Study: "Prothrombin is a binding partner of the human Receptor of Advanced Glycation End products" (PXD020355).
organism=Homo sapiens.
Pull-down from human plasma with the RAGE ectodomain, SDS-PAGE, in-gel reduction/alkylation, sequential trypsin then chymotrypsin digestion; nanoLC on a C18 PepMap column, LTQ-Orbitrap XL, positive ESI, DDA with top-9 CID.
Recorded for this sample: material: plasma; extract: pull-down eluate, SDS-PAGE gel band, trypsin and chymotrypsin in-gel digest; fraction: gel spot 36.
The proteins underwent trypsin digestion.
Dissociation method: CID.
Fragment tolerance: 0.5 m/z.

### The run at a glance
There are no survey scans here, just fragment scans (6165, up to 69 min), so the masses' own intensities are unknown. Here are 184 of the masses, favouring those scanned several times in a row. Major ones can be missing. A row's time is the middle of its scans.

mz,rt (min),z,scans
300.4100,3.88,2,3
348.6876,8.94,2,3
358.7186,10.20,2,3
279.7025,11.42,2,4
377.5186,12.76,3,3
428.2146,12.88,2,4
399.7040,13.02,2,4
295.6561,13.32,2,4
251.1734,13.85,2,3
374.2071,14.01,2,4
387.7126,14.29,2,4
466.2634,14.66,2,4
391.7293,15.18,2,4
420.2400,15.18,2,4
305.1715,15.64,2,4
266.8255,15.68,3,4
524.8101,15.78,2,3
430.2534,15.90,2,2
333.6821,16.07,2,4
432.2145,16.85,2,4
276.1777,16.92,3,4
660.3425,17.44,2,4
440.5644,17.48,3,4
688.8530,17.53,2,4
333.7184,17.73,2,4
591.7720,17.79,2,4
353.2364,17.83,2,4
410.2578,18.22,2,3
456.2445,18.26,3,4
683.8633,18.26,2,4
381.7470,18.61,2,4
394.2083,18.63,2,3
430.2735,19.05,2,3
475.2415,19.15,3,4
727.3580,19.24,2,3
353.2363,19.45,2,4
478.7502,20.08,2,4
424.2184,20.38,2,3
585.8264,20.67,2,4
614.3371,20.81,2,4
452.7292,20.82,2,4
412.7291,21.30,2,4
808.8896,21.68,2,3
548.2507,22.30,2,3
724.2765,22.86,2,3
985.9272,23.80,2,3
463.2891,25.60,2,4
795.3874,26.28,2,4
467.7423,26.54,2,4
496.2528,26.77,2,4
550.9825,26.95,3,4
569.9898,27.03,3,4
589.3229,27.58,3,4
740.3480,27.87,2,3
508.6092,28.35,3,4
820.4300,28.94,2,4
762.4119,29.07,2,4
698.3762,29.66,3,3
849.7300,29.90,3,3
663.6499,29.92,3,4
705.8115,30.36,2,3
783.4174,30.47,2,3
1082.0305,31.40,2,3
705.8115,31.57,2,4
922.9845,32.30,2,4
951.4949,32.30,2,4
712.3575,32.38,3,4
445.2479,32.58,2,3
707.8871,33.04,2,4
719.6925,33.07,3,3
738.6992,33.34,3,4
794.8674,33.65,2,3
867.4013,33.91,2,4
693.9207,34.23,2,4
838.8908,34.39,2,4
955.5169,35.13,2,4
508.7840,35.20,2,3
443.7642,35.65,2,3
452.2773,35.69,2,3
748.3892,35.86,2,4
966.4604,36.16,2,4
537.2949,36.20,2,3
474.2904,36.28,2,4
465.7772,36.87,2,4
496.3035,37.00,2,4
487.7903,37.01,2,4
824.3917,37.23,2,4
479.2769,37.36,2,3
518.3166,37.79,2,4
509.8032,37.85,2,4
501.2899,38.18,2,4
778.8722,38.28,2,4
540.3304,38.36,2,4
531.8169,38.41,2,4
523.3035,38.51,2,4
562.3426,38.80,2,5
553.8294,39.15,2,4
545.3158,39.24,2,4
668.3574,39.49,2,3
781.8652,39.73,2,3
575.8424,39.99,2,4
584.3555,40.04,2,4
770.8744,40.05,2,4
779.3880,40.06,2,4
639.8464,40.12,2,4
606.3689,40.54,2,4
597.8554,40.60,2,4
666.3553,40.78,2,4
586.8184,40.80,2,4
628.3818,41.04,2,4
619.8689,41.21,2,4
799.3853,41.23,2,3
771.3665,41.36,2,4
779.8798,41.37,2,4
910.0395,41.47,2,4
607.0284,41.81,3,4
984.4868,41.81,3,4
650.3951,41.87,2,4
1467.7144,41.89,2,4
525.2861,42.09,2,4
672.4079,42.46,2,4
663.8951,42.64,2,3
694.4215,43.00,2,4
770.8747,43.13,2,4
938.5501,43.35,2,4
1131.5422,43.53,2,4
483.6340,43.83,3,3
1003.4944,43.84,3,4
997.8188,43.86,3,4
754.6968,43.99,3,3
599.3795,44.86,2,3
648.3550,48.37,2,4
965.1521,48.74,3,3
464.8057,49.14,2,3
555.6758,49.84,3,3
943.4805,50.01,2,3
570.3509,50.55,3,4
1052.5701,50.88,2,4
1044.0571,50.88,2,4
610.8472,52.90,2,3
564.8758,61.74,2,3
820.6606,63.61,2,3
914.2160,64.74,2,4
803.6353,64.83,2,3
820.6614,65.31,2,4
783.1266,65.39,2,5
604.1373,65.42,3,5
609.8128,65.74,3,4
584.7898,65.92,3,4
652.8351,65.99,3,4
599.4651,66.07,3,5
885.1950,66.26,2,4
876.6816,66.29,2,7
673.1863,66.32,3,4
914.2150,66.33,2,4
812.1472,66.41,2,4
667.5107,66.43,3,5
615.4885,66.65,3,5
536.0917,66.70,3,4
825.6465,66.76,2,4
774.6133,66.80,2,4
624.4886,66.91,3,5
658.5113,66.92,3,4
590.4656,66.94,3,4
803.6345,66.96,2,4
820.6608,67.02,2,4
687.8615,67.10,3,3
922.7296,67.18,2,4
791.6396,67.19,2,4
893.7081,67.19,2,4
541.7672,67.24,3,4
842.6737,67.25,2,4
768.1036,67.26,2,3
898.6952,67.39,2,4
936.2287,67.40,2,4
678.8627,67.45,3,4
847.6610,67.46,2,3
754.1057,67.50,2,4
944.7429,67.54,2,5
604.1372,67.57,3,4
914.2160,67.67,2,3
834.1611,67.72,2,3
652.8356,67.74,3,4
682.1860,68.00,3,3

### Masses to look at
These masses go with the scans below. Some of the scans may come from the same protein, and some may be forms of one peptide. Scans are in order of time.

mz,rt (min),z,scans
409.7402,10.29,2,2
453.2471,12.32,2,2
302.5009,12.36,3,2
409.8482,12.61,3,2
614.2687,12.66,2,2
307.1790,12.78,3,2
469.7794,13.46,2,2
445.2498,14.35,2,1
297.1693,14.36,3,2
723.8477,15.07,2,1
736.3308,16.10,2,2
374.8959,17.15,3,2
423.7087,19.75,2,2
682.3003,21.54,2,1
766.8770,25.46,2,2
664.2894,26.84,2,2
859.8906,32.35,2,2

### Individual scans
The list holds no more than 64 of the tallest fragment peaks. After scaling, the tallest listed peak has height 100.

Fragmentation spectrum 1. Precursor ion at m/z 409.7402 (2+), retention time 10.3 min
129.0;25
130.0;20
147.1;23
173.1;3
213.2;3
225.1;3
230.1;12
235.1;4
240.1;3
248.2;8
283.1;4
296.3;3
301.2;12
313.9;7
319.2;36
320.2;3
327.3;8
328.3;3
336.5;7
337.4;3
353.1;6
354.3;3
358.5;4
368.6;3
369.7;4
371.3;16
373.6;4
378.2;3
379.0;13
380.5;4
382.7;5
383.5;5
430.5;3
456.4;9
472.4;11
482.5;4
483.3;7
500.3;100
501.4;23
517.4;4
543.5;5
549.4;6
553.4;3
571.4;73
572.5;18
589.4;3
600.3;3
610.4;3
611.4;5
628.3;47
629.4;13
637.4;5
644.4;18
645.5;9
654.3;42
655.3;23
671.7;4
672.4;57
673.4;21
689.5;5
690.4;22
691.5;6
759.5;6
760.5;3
Peak identities:
* 147.1 = y1
* 248.2 = y2
* 319.2 = y3
* 549.4 = y5
* 371.3 = b3
* 500.3 = b4
* 571.4 = b5
* 672.4 = b6
* 230.1 = y2-H2O
* 301.2 = y3-H2O
* 483.3 = b4-NH3
* 553.4 = b5-H2O
* 654.3 = b6-H2O
* 644.4 = y6-H2O or a6
* 501.4 = b4 isotope
* 572.5 = b5 isotope
* 673.4 = b6 isotope
What it could be:
* RITEATK: high, 99%
From: Kininogen-1 (KNG1, P01042)

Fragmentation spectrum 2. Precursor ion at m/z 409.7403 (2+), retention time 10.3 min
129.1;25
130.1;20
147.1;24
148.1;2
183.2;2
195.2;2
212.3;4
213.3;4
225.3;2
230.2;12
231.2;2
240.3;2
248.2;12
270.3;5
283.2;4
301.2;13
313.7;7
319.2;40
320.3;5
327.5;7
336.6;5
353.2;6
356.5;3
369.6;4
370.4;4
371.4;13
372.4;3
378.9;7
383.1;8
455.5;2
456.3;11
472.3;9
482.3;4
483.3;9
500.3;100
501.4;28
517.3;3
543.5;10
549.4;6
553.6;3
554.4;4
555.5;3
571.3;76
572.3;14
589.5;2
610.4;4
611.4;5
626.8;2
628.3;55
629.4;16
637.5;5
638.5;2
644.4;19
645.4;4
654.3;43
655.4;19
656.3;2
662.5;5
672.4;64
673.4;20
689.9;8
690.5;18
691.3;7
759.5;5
Same precursor as scan 1 and at about the same time. Recurring here: scan 1's b3, b4, b5, b6, y1, y2, y3 and y5.
Peak identities:
* 147.1 = y1
* 248.2 = y2
* 319.2 = y3
* 549.4 = y5
* 662.5 = y6
* 270.3 = b2
* 371.4 = b3
* 500.3 = b4
* 571.3 = b5
* 672.4 = b6
* 230.2 = y2-H2O
* 301.2 = y3-H2O
* 353.2 = b3-H2O
* 482.3 = b4-H2O
* 483.3 = b4-NH3
* 554.4 = b5-NH3
* 654.3 = b6-H2O
* 472.3 = a4
* 129.1 = a1 or y1-H2O
* 644.4 = y6-H2O or a6
* 372.4 = b3 isotope
* 501.4 = b4 isotope
* 572.3 = b5 isotope
* 673.4 = b6 isotope
What it could be:
* RITEATK: high, 99%
From: Kininogen-1 (KNG1, P01042)

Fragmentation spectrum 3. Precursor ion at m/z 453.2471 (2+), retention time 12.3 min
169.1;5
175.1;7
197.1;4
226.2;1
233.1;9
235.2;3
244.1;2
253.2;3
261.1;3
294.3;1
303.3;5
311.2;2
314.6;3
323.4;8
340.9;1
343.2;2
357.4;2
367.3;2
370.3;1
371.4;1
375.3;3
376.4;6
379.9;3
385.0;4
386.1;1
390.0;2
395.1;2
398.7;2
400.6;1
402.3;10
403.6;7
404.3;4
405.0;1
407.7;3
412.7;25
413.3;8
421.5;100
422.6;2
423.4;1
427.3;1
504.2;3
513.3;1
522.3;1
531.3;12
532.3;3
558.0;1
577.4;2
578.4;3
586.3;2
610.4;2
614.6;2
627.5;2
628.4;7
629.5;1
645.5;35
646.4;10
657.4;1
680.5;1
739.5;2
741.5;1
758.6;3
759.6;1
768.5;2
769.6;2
Peak identities:
* 175.1 = y1
* 303.3 = y2
* 402.3 = y3
* 531.3 = y4
* 645.5 = y5
* 323.4 = y5++
* 758.6 = y6
* 379.9 = y6++
* 261.1 = b2
* 375.3 = b3
* 504.2 = b4
* 628.4 = y5-NH3
* 233.1 = a2
* 532.3 = y4 isotope
* 629.5 = y5-NH3 isotope
* 646.4 = y5 isotope
* 759.6 = y6 isotope
What it could be:
* M[Oxidation]LNEVKR: high, 99%
From: Kininogen-1 (KNG1, P01042)

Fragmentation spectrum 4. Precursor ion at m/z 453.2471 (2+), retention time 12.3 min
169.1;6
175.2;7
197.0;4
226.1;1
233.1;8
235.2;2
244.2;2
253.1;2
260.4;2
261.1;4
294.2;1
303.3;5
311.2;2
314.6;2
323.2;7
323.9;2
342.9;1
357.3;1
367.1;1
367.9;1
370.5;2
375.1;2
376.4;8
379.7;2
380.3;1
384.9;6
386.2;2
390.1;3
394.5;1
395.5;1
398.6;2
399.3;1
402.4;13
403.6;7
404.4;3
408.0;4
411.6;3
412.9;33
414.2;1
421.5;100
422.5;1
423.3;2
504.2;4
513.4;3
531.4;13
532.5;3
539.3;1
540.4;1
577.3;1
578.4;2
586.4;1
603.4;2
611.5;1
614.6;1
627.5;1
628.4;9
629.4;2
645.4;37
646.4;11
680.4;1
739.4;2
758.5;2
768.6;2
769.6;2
The same precursor as scan 3 and at about the same time. Recurring here: that scan's b4, y1, y2, y3, y4, y5, y5++ and y6.
Peak identities:
* 175.2 = y1
* 303.3 = y2
* 402.4 = y3
* 531.4 = y4
* 645.4 = y5
* 323.2 = y5++
* 758.5 = y6
* 261.1 = b2
* 504.2 = b4
* 513.4 = y4-H2O
* 628.4 = y5-NH3
* 233.1 = a2
* 532.5 = y4 isotope
* 629.4 = y5-NH3 isotope
* 646.4 = y5 isotope
What it could be:
* M[Oxidation]LNEVKR: high, 99%
From: Kininogen-1 (KNG1, P01042)

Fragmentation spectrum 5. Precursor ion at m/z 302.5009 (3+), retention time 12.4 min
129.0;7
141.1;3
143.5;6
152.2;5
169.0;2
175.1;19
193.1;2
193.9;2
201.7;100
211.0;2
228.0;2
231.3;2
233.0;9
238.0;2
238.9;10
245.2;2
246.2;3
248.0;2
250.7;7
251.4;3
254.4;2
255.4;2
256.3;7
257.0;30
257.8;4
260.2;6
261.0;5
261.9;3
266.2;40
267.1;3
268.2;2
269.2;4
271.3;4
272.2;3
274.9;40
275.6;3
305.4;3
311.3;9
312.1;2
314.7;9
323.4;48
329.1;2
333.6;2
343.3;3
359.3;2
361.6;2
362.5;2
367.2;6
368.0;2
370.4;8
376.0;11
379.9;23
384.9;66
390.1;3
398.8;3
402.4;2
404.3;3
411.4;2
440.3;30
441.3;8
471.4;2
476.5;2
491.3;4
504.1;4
The same neutral mass as scan 3, at another charge and at about the same time. The peaks in common include scan 3's y1, y3, y5++ and y6++.
Peak identities:
* 175.1 = y1
* 402.4 = y3
* 201.7 = y3++
* 266.2 = y4++
* 323.4 = y5++
* 379.9 = y6++
* 233.0 = a2
What it could be:
* M[Oxidation]LNEVKR: fairly high, 95%
From: Kininogen-1 (KNG1, P01042)

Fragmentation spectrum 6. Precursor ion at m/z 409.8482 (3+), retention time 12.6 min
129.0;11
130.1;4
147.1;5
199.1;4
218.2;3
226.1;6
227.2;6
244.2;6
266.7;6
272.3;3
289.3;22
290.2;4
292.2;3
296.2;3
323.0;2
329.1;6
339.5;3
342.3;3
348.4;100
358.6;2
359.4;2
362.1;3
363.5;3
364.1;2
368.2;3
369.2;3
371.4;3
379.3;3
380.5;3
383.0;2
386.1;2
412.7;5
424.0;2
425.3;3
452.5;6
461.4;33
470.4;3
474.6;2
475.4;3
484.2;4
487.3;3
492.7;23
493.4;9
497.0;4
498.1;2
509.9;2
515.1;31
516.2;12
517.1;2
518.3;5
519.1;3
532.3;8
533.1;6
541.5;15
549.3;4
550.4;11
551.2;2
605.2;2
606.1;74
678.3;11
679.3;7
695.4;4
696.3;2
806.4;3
Peak identities:
* 147.1 = y1
* 218.2 = y2
* 289.3 = y3
* 532.3 = y5
* 695.4 = y6
* 348.4 = y6++
* 492.7 = y8++
* 550.4 = y9++
* 244.2 = b2
* 129.0 = y1-H2O
* 226.1 = b2-H2O
* 515.1 = b4-H2O
* 461.4 = b7-H2O++
* 541.5 = b9++ or y9-H2O++
* 678.3 = b5-H2O or y6-NH3
What it could be:
* QDC[Carbamidomethyl]EYKDAAK: high, 99%
From: Kininogen-1 (KNG1, P01042)

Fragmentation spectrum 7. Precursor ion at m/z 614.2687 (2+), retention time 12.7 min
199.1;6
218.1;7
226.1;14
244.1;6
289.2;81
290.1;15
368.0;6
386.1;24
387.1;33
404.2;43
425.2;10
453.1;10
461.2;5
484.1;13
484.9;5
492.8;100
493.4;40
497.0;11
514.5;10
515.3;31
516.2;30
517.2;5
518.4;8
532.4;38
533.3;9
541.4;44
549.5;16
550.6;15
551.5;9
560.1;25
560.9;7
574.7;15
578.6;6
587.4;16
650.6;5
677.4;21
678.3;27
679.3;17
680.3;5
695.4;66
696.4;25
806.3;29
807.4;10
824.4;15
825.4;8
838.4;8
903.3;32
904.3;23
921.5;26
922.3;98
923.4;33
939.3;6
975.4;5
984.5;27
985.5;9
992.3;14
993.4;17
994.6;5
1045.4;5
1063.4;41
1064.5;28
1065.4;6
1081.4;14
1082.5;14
Same neutral mass as scan 6, at another charge and at about the same time. Recurring here: that scan's b2, y2, y3, y5, y6 and y8++.
Peak identities:
* 218.1 = y2
* 289.2 = y3
* 532.4 = y5
* 695.4 = y6
* 984.5 = y8
* 492.8 = y8++
* 244.1 = b2
* 939.3 = b7
* 1081.4 = b9
* 677.4 = y6-H2O
* 226.1 = b2-H2O
* 386.1 = b3-H2O
* 387.1 = b3-NH3
* 806.3 = b6-H2O
* 921.5 = b7-H2O
* 992.3 = b8-H2O
* 993.4 = b8-NH3
* 1063.4 = b9-H2O
* 404.2 = b3 or y4
* 515.3 = b4-H2O or y5-NH3
* 541.4 = b9++ or y9-H2O++
* 678.3 = b5-H2O or y6-NH3
* 824.4 = y7 or b6
* 985.5 = y8 isotope
* 994.6 = b8-NH3 isotope
* 1064.5 = b9-H2O isotope
What it could be:
* QDC[Carbamidomethyl]EYKDAAK: high, 99%
From: Kininogen-1 (KNG1, P01042)

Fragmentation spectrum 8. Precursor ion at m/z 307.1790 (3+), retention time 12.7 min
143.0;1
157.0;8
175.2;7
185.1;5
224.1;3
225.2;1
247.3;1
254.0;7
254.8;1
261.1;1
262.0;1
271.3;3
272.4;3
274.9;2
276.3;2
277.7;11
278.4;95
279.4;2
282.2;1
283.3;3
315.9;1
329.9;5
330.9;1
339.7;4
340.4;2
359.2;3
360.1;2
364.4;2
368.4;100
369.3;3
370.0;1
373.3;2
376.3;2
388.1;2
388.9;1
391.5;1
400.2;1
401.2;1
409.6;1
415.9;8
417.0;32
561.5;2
Peak identities:
* 175.2 = y1
* 283.3 = y4++
* 339.7 = y5++
* 368.4 = y6++
* 417.0 = y7++
* 278.4 = y7+++
* 185.1 = b2
* 224.1 = b3-H2O
What it could be:
* SPGLPRHR: high, 99%
From: Advanced glycosylation end product-specific receptor (AGER, Q15109)

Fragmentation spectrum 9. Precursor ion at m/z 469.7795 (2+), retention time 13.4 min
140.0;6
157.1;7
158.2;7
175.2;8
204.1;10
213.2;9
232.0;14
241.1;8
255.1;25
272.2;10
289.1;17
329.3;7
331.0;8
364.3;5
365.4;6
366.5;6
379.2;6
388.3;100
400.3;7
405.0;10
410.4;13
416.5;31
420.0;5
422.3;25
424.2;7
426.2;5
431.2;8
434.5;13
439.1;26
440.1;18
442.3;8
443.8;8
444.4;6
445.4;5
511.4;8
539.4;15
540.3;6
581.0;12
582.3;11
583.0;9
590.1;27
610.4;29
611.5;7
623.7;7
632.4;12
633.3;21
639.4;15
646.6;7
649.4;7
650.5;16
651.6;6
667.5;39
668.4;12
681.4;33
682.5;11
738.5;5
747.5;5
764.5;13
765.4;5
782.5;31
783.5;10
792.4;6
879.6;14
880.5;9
Peak identities:
* 175.2 = y1
* 272.2 = y2
* 400.3 = y3
* 610.4 = y5
* 681.4 = y6
* 782.5 = y7
* 329.3 = b3
* 426.2 = b4
* 539.4 = b5
* 667.5 = b6
* 764.5 = b7
* 157.1 = y1-H2O
* 255.1 = y2-NH3
* 241.1 = b2-NH3
* 649.4 = b6-H2O
* 747.5 = b7-NH3
* 511.4 = a5
* 639.4 = a6
* 540.3 = b5 isotope
* 611.5 = y5 isotope
* 668.4 = b6 isotope
* 682.5 = y6 isotope
* 783.5 = y7 isotope
What it could be:
* RTAPIQPR: high, 99%
From: Advanced glycosylation end product-specific receptor (AGER, Q15109)

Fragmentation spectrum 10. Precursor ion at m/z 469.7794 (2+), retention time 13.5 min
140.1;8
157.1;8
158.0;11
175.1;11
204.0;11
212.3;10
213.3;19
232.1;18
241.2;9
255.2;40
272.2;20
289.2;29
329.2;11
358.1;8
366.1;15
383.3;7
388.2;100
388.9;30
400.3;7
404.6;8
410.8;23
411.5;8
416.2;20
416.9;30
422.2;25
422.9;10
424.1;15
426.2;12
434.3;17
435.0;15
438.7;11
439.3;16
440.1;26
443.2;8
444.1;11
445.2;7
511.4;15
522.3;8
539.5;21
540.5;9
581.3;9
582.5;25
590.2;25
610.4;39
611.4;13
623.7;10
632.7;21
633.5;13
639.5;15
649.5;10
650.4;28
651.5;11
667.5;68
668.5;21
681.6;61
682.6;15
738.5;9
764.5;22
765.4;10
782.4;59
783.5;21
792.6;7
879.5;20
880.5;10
Same precursor as scan 9 and at about the same time. Shared peaks include that scan's b6, b7, y1, y2, y3, y5, y6 and y7.
Peak identities:
* 175.1 = y1
* 272.2 = y2
* 400.3 = y3
* 610.4 = y5
* 681.6 = y6
* 782.4 = y7
* 329.2 = b3
* 539.5 = b5
* 667.5 = b6
* 764.5 = b7
* 241.2 = b2-NH3
* 522.3 = b5-NH3
* 649.5 = b6-H2O
* 650.4 = b6-NH3
* 540.5 = b5 isotope
* 611.4 = y5 isotope
* 651.5 = b6-NH3 isotope
* 668.5 = b6 isotope
* 682.6 = y6 isotope
* 783.5 = y7 isotope
What it could be:
* RTAPIQPR: high, 99%
From: Advanced glycosylation end product-specific receptor (AGER, Q15109)

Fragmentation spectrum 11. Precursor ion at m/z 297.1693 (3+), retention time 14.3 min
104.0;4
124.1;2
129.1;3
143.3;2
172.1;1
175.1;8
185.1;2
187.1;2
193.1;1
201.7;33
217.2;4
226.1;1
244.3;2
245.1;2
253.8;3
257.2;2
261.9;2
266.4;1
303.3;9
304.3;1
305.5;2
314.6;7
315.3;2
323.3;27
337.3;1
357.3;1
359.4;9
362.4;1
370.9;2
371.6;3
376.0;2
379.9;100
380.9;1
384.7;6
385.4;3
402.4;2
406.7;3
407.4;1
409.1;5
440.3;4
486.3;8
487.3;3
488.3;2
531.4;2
Relative to scan 3, this peptide measures about 15.99 Da lighter. Shared peaks include that scan's y1, y2, y3, y5++ and y6++. Moved by the same mass: that scan's b3 to 359.4.
Peak identities:
* 175.1 = y1
* 303.3 = y2
* 402.4 = y3
* 201.7 = y3++
* 323.3 = y5++
* 379.9 = y6++
* 359.4 = b3
* 385.4 = y3-NH3
* 217.2 = a2
What it could be:
* MLNEVKR: high, 99%
From: Kininogen-1 (KNG1, P01042)

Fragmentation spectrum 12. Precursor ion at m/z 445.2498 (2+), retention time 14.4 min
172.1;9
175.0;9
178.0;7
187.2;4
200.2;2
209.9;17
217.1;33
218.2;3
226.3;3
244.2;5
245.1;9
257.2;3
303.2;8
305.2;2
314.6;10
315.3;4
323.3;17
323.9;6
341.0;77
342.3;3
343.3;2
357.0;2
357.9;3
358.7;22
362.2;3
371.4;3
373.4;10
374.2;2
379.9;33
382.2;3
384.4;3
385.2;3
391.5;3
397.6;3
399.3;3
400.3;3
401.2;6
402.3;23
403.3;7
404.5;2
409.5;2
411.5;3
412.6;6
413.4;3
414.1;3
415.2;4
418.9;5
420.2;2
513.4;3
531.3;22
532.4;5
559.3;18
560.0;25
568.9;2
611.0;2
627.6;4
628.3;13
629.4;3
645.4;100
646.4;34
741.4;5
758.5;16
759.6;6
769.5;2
Same neutral mass as scan 11, in a different charge state and at about the same time. The peaks in common include scan 11's y1, y2, y3, y5++ and y6++.
Peak identities:
* 175.0 = y1
* 303.2 = y2
* 402.3 = y3
* 531.3 = y4
* 645.4 = y5
* 323.3 = y5++
* 758.5 = y6
* 379.9 = y6++
* 245.1 = b2
* 628.3 = y5-NH3
* 741.4 = y6-NH3
* 341.0 = b3-H2O
* 217.1 = a2
* 559.3 = a5
* 403.3 = y3 isotope
* 532.4 = y4 isotope
* 629.4 = y5-NH3 isotope
* 646.4 = y5 isotope
* 759.6 = y6 isotope
What it could be:
* MLNEVKR: high, 99%
From: Kininogen-1 (KNG1, P01042)

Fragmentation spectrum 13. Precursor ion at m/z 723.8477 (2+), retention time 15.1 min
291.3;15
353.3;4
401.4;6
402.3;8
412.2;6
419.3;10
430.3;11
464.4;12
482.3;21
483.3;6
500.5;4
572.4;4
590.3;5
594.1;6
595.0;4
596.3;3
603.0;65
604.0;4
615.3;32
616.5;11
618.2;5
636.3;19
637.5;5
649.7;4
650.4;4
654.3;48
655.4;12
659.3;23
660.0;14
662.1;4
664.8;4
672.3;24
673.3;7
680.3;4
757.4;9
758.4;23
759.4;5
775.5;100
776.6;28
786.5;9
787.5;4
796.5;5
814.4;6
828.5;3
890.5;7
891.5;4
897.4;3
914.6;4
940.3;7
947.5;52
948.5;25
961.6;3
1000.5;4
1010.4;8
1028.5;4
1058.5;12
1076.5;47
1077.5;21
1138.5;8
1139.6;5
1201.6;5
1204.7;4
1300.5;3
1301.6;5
Peak identities:
* 291.3 = y3
* 419.3 = y4
* 615.3 = y6
* 775.5 = y7
* 890.5 = y8
* 947.5 = y9
* 1076.5 = y10
* 1204.7 = y11
* 603.0 = y11++
* 659.3 = y12++
* 672.3 = b6
* 1028.5 = b9
* 1300.5 = b12
* 402.3 = y4-NH3
* 757.4 = y7-H2O
* 758.4 = y7-NH3
* 1058.5 = y10-H2O
* 353.3 = b3-H2O
* 482.3 = b4-H2O
* 654.3 = b6-H2O
* 814.4 = b7-H2O
* 1138.5 = b10-H2O
* 1000.5 = a9
* 616.5 = y6 isotope
* 655.4 = b6-H2O isotope
* 673.3 = b6 isotope
* 759.4 = y7-NH3 isotope
* 776.6 = y7 isotope
* 891.5 = y8 isotope
* 948.5 = y9 isotope
* 1077.5 = y10 isotope
What it could be:
* EIKEGDC[Carbamidomethyl]PVQSGK: high, 99%
From: Kininogen-1 (KNG1, P01042)

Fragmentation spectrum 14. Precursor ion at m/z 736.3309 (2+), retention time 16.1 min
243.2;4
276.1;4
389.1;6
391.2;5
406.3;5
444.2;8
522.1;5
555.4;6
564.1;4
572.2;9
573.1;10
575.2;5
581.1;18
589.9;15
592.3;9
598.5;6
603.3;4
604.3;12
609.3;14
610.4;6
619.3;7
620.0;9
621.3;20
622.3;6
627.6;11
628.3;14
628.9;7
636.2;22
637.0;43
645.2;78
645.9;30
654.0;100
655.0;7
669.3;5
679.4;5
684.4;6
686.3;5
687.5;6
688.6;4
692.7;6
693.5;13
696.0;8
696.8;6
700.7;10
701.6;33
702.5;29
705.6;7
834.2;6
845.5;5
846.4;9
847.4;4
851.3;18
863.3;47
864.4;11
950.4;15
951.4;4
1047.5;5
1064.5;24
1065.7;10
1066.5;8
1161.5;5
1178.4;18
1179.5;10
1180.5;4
Peak identities:
* 522.1 = y4
* 609.3 = y5
* 851.3 = y7
* 406.3 = b3
* 621.3 = b5
* 863.3 = b7
* 950.4 = b8
* 1064.5 = b9
* 1178.4 = b10
* 589.9 = b10++
* 654.0 = b11++
* 276.1 = y2-H2O
* 391.2 = y3-NH3
* 834.2 = y7-NH3
* 389.1 = b3-NH3
* 603.3 = b5-H2O
* 604.3 = b5-NH3
* 846.4 = b7-NH3
* 1047.5 = b9-NH3
* 1161.5 = b10-NH3
* 610.4 = y5 isotope
* 622.3 = b5 isotope
* 847.4 = b7-NH3 isotope
* 864.4 = b7 isotope
* 951.4 = b8 isotope
* 1179.5 = b10 isotope
What it could be:
* KYNSQNQSNNQF: high, 99%
From: Kininogen-1 (KNG1, P01042)

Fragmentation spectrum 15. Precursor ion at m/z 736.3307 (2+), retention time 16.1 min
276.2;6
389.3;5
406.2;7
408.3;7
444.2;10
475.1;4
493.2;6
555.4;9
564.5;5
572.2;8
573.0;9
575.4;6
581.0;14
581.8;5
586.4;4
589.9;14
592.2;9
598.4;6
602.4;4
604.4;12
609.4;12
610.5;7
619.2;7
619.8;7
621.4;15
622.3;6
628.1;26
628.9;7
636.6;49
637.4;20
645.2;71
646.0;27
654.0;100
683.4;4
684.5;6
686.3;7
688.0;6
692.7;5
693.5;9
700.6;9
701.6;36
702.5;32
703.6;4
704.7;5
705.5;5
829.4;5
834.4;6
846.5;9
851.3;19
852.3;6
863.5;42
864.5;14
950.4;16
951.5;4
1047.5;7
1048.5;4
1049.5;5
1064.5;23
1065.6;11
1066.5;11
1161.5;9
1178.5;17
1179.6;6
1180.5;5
Same precursor as scan 14 and at about the same time. Shared peaks include scan 14's b7, b8, b9, b10, b10++, b11++, y5 and y7.
Peak identities:
* 408.3 = y3
* 609.4 = y5
* 851.3 = y7
* 1066.5 = y9
* 406.2 = b3
* 493.2 = b4
* 621.4 = b5
* 863.5 = b7
* 950.4 = b8
* 1064.5 = b9
* 1178.5 = b10
* 589.9 = b10++
* 654.0 = b11++
* 276.2 = y2-H2O
* 592.2 = y5-NH3
* 834.4 = y7-NH3
* 1049.5 = y9-NH3
* 389.3 = b3-NH3
* 604.4 = b5-NH3
* 846.5 = b7-NH3
* 1047.5 = b9-NH3
* 1161.5 = b10-NH3
* 622.3 = b5 isotope
* 852.3 = y7 isotope
* 864.5 = b7 isotope
* 951.5 = b8 isotope
* 1065.6 = b9 isotope
* 1179.6 = b10 isotope
What it could be:
* KYNSQNQSNNQF: high, 99%
From: Kininogen-1 (KNG1, P01042)

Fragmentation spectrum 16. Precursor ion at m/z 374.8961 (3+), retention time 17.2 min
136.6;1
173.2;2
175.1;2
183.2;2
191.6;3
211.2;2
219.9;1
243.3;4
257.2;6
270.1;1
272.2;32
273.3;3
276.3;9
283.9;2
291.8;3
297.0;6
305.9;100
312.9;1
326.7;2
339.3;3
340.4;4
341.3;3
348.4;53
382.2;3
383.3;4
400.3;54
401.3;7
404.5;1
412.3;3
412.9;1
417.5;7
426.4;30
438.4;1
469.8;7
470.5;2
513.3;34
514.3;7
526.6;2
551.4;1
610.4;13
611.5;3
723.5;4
Compared with scan 9, the neutral mass is about 184.12 Da heavier. Recurring here: that scan's y2 and y3. Shifted by that mass: scan 9's b5 to 723.5 (b7 here).
Peak identities:
* 272.2 = y2
* 400.3 = y3
* 469.8 = y8++
* 723.5 = b7
* 426.4 = b8++
* 382.2 = y3-H2O
* 305.9 = y5++ or b6++
* 513.3 = y4 or b5
* 610.4 = y5 or b6
* 401.3 = y3 isotope
What it could be:
* ALRTAPIQPR: high, 99%
From: Advanced glycosylation end product-specific receptor (AGER, Q15109)

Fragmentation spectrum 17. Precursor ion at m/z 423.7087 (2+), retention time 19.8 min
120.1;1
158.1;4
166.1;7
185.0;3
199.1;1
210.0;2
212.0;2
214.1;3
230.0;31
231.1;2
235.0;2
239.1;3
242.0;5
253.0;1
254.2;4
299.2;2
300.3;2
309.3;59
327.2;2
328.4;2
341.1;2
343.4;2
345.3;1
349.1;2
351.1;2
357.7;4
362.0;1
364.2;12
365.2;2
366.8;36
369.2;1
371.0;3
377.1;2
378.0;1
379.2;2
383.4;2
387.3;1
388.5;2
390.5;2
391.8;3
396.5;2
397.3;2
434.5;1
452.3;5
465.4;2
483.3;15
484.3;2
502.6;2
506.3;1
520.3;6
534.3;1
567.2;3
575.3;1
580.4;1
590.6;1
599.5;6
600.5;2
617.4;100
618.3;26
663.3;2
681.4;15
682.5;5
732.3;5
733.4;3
Peak identities:
* 166.1 = y1
* 364.2 = y3
* 520.3 = y4
* 617.4 = y5
* 309.3 = y5++
* 732.3 = y6
* 366.8 = y6++
* 230.0 = b3
* 483.3 = b5
* 681.4 = b7
* 599.5 = y5-H2O
* 212.0 = b3-H2O
* 299.2 = a4
* 365.2 = y3 isotope
* 484.3 = b5 isotope
* 600.5 = y5-H2O isotope
* 618.3 = y5 isotope
* 682.5 = b7 isotope
* 733.4 = y6 isotope
What it could be:
* GGDPRPTF: high, 99%
From: Advanced glycosylation end product-specific receptor (AGER, Q15109)

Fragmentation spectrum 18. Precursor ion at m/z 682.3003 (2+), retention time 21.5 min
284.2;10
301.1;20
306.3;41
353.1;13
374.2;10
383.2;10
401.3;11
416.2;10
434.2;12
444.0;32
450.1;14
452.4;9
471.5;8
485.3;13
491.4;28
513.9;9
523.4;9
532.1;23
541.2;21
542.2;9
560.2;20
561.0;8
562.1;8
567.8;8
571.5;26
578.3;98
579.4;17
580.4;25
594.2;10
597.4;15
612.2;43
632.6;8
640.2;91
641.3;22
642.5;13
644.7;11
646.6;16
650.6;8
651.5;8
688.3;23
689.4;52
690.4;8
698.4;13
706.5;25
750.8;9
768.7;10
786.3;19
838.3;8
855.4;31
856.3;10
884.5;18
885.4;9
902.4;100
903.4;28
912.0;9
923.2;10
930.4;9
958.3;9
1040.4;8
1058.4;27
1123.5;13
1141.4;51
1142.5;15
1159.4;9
Peak identities:
* 306.3 = y2
* 491.4 = y4
* 578.3 = y5
* 706.5 = y6
* 902.4 = y8
* 786.3 = b7
* 930.4 = b9
* 1058.4 = b10
* 1159.4 = b11
* 416.2 = y3-H2O
* 560.2 = y5-H2O
* 688.3 = y6-H2O
* 689.4 = y6-NH3
* 884.5 = y8-H2O
* 284.2 = b3-H2O
* 444.0 = b4-H2O
* 541.2 = b5-H2O
* 640.2 = b6-H2O
* 855.4 = b8-H2O
* 1040.4 = b10-H2O
* 1141.4 = b11-H2O
* 434.2 = y3 or a4
* 542.2 = b5-H2O isotope
* 579.4 = y5 isotope
* 641.3 = b6-H2O isotope
* 690.4 = y6-NH3 isotope
* 856.3 = b8-H2O isotope
* 885.4 = y8-H2O isotope
* 903.4 = y8 isotope
What it could be:
* EGDC[Carbamidomethyl]PVQSGKTW: high, 99%
From: Kininogen-1 (KNG1, P01042)

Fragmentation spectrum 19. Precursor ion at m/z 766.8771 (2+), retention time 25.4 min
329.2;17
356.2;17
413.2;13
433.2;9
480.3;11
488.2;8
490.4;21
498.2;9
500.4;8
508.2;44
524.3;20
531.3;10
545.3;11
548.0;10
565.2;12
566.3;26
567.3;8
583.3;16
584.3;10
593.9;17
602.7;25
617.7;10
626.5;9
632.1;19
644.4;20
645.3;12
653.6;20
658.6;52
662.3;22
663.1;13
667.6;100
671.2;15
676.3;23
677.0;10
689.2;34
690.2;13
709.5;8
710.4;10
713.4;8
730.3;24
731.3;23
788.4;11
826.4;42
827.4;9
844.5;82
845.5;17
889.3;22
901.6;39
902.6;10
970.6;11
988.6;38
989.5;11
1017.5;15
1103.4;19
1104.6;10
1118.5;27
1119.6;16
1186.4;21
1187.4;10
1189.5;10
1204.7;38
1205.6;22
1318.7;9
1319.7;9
Peak identities:
* 329.2 = y2
* 545.3 = y4
* 632.1 = y5
* 689.2 = y6
* 788.4 = y7
* 889.3 = y8
* 1017.5 = y9
* 1118.5 = y10
* 1189.5 = y11
* 1318.7 = y12
* 710.4 = y13++
* 644.4 = b6
* 844.5 = b8
* 901.6 = b9
* 988.6 = b10
* 1103.4 = b11
* 1204.7 = b12
* 671.2 = y6-H2O
* 498.2 = b5-H2O
* 826.4 = b8-H2O
* 970.6 = b10-H2O
* 488.2 = a5
* 690.2 = y6 isotope
* 845.5 = b8 isotope
* 902.6 = b9 isotope
* 989.5 = b10 isotope
* 1104.6 = b11 isotope
* 1119.6 = y10 isotope
* 1205.6 = b12 isotope
What it could be:
* ITEATKTVGSDTFY: high, 99%
From: Kininogen-1 (KNG1, P01042)

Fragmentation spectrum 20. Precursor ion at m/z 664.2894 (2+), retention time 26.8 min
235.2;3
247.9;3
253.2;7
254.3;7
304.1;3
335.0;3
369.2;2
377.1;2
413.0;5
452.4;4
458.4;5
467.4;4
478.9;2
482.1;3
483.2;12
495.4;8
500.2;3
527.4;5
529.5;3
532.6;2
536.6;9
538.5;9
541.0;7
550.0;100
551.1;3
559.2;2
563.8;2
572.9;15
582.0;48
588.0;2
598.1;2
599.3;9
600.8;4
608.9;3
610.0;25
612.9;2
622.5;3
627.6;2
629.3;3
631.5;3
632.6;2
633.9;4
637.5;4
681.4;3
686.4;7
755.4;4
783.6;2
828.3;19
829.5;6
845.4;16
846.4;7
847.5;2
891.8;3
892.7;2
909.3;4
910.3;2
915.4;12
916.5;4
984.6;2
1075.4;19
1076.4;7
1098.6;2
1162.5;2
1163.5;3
Against scan 17, the neutral mass is about 481.16 Da heavier. Shared peaks include that scan's b5 and b7. Shifted by that mass, divided by the ion's charge: that scan's y3 to 845.4 (y7 here), y5++ to 550.0 (y9++ here).
Peak identities:
* 253.2 = y2
* 413.0 = y3
* 500.2 = y4
* 845.4 = y7
* 550.0 = y9++
* 483.2 = b5
* 681.4 = b7
* 828.3 = b8
* 915.4 = b9
* 1075.4 = b10
* 538.5 = b10++
* 1162.5 = b11
* 582.0 = b11++
* 482.1 = y4-H2O
* 629.3 = y5-H2O
* 572.9 = b11-H2O++
* 829.5 = b8 isotope
* 846.4 = y7 isotope
* 916.5 = b9 isotope
* 1076.4 = b10 isotope
What it could be:
* GGDPRPTFSC[Carbamidomethyl]SF: high, 99%
From: Advanced glycosylation end product-specific receptor (AGER, Q15109)

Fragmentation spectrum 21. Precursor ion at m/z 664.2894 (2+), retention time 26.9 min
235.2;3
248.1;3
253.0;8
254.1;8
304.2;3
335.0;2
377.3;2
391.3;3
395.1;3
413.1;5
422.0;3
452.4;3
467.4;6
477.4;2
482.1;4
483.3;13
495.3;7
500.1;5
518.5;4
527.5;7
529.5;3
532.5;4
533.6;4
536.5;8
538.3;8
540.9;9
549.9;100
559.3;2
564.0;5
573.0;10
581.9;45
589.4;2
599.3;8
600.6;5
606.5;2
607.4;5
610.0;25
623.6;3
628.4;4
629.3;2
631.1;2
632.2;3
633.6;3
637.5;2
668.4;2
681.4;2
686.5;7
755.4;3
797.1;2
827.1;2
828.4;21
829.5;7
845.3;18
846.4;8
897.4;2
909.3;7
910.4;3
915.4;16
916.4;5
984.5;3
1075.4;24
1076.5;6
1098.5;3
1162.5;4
The same precursor as scan 20 and at about the same time. Recurring here: that scan's b10++, b11, b11++, y2, y3, y4, y7 and y9++.
Peak identities:
* 253.0 = y2
* 413.1 = y3
* 500.1 = y4
* 845.3 = y7
* 1098.5 = y9
* 549.9 = y9++
* 483.3 = b5
* 681.4 = b7
* 828.4 = b8
* 915.4 = b9
* 1075.4 = b10
* 538.3 = b10++
* 1162.5 = b11
* 581.9 = b11++
* 395.1 = y3-H2O
* 482.1 = y4-H2O
* 540.9 = y9-H2O++
* 897.4 = b9-H2O
* 829.5 = b8 isotope
* 846.4 = y7 isotope
* 916.4 = b9 isotope
* 1076.5 = b10 isotope
What it could be:
* GGDPRPTFSC[Carbamidomethyl]SF: high, 99%
From: Advanced glycosylation end product-specific receptor (AGER, Q15109)

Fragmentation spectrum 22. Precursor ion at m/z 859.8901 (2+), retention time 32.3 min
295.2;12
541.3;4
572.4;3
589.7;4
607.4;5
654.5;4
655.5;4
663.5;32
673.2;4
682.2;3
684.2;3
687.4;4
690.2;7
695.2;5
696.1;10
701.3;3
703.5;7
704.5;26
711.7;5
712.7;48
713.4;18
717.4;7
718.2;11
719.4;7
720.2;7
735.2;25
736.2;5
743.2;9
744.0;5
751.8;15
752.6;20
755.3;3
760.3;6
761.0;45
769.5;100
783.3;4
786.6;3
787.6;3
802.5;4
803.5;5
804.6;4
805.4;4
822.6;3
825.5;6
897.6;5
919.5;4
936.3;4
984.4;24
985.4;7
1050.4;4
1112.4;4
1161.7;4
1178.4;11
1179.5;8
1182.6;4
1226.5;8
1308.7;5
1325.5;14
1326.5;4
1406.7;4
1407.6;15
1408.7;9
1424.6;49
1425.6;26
Peak identities:
* 295.2 = y2
* 541.3 = y4
* 783.3 = y6
* 984.4 = y8
* 1226.5 = y10
* 735.2 = b6
* 936.3 = b8
* 1050.4 = b9
* 1178.4 = b10
* 1325.5 = b11
* 1424.6 = b12
* 718.2 = b6-NH3
* 805.4 = b7-NH3
* 1406.7 = b12-H2O
* 1407.6 = b12-NH3
* 719.4 = b6-NH3 isotope
* 736.2 = b6 isotope
* 985.4 = y8 isotope
* 1179.5 = b10 isotope
* 1326.5 = b11 isotope
* 1408.7 = b12-NH3 isotope
* 1425.6 = b12 isotope
What it could be:
* YNSQNQSNNQFVLY: high, 99%
From: Kininogen-1 (KNG1, P01042)

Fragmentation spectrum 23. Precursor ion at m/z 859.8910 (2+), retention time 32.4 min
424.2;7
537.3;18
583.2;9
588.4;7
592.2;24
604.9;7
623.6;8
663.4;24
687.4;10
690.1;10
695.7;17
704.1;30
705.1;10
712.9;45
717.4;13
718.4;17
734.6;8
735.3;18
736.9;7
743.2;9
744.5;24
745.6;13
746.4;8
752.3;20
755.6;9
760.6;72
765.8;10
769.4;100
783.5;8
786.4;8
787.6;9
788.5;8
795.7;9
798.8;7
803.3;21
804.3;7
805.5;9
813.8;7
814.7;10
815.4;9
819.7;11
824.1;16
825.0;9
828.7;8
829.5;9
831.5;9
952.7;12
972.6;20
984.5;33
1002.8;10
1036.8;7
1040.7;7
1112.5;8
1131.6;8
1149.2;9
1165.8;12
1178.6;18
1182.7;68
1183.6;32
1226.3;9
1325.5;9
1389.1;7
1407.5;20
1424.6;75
The same precursor as scan 22 and at about the same time. Shared peaks include that scan's b6, b10, b11, b12, y6, y8 and y10.
Peak identities:
* 783.5 = y6
* 984.5 = y8
* 1112.5 = y9
* 1226.3 = y10
* 735.3 = b6
* 1178.6 = b10
* 1325.5 = b11
* 1424.6 = b12
* 717.4 = b6-H2O
* 718.4 = b6-NH3
* 1407.5 = b12-NH3
What it could be:
* YNSQNQSNNQFVLY: high, 99%
From: Kininogen-1 (KNG1, P01042)

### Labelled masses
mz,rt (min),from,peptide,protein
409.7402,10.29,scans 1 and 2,RITEATK,KNG1
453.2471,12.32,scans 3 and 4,M[Oxidation]LNEVKR,KNG1
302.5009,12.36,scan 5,M[Oxidation]LNEVKR,KNG1
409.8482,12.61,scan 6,QDC[Carbamidomethyl]EYKDAAK,KNG1
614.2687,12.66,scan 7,QDC[Carbamidomethyl]EYKDAAK,KNG1
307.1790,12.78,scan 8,SPGLPRHR,AGER
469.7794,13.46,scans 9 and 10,RTAPIQPR,AGER
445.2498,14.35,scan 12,MLNEVKR,KNG1
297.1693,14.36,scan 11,MLNEVKR,KNG1
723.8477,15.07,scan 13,EIKEGDC[Carbamidomethyl]PVQSGK,KNG1
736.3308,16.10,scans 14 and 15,KYNSQNQSNNQF,KNG1
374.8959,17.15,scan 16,ALRTAPIQPR,AGER
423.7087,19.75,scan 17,GGDPRPTF,AGER
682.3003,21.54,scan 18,EGDC[Carbamidomethyl]PVQSGKTW,KNG1
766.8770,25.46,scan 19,ITEATKTVGSDTFY,KNG1
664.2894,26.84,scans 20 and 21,GGDPRPTFSC[Carbamidomethyl]SF,AGER
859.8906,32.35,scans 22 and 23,YNSQNQSNNQFVLY,KNG1

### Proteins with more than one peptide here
- Scans 1, 2, 3, 4, 5, 6, 7, 11, 12, 13, 14, 15, 18, 19, 22 and 23: 8 peptides of Kininogen-1 (KNG1, P01042). These scans cover residues 43-72, 77-101 and 178-184 of its 644 residues.
- Scans 8, 9, 10, 16, 17, 20 and 21: 5 peptides of Advanced glycosylation end product-specific receptor (AGER, Q15109). These scans cover residues 199-228 of its 404 residues.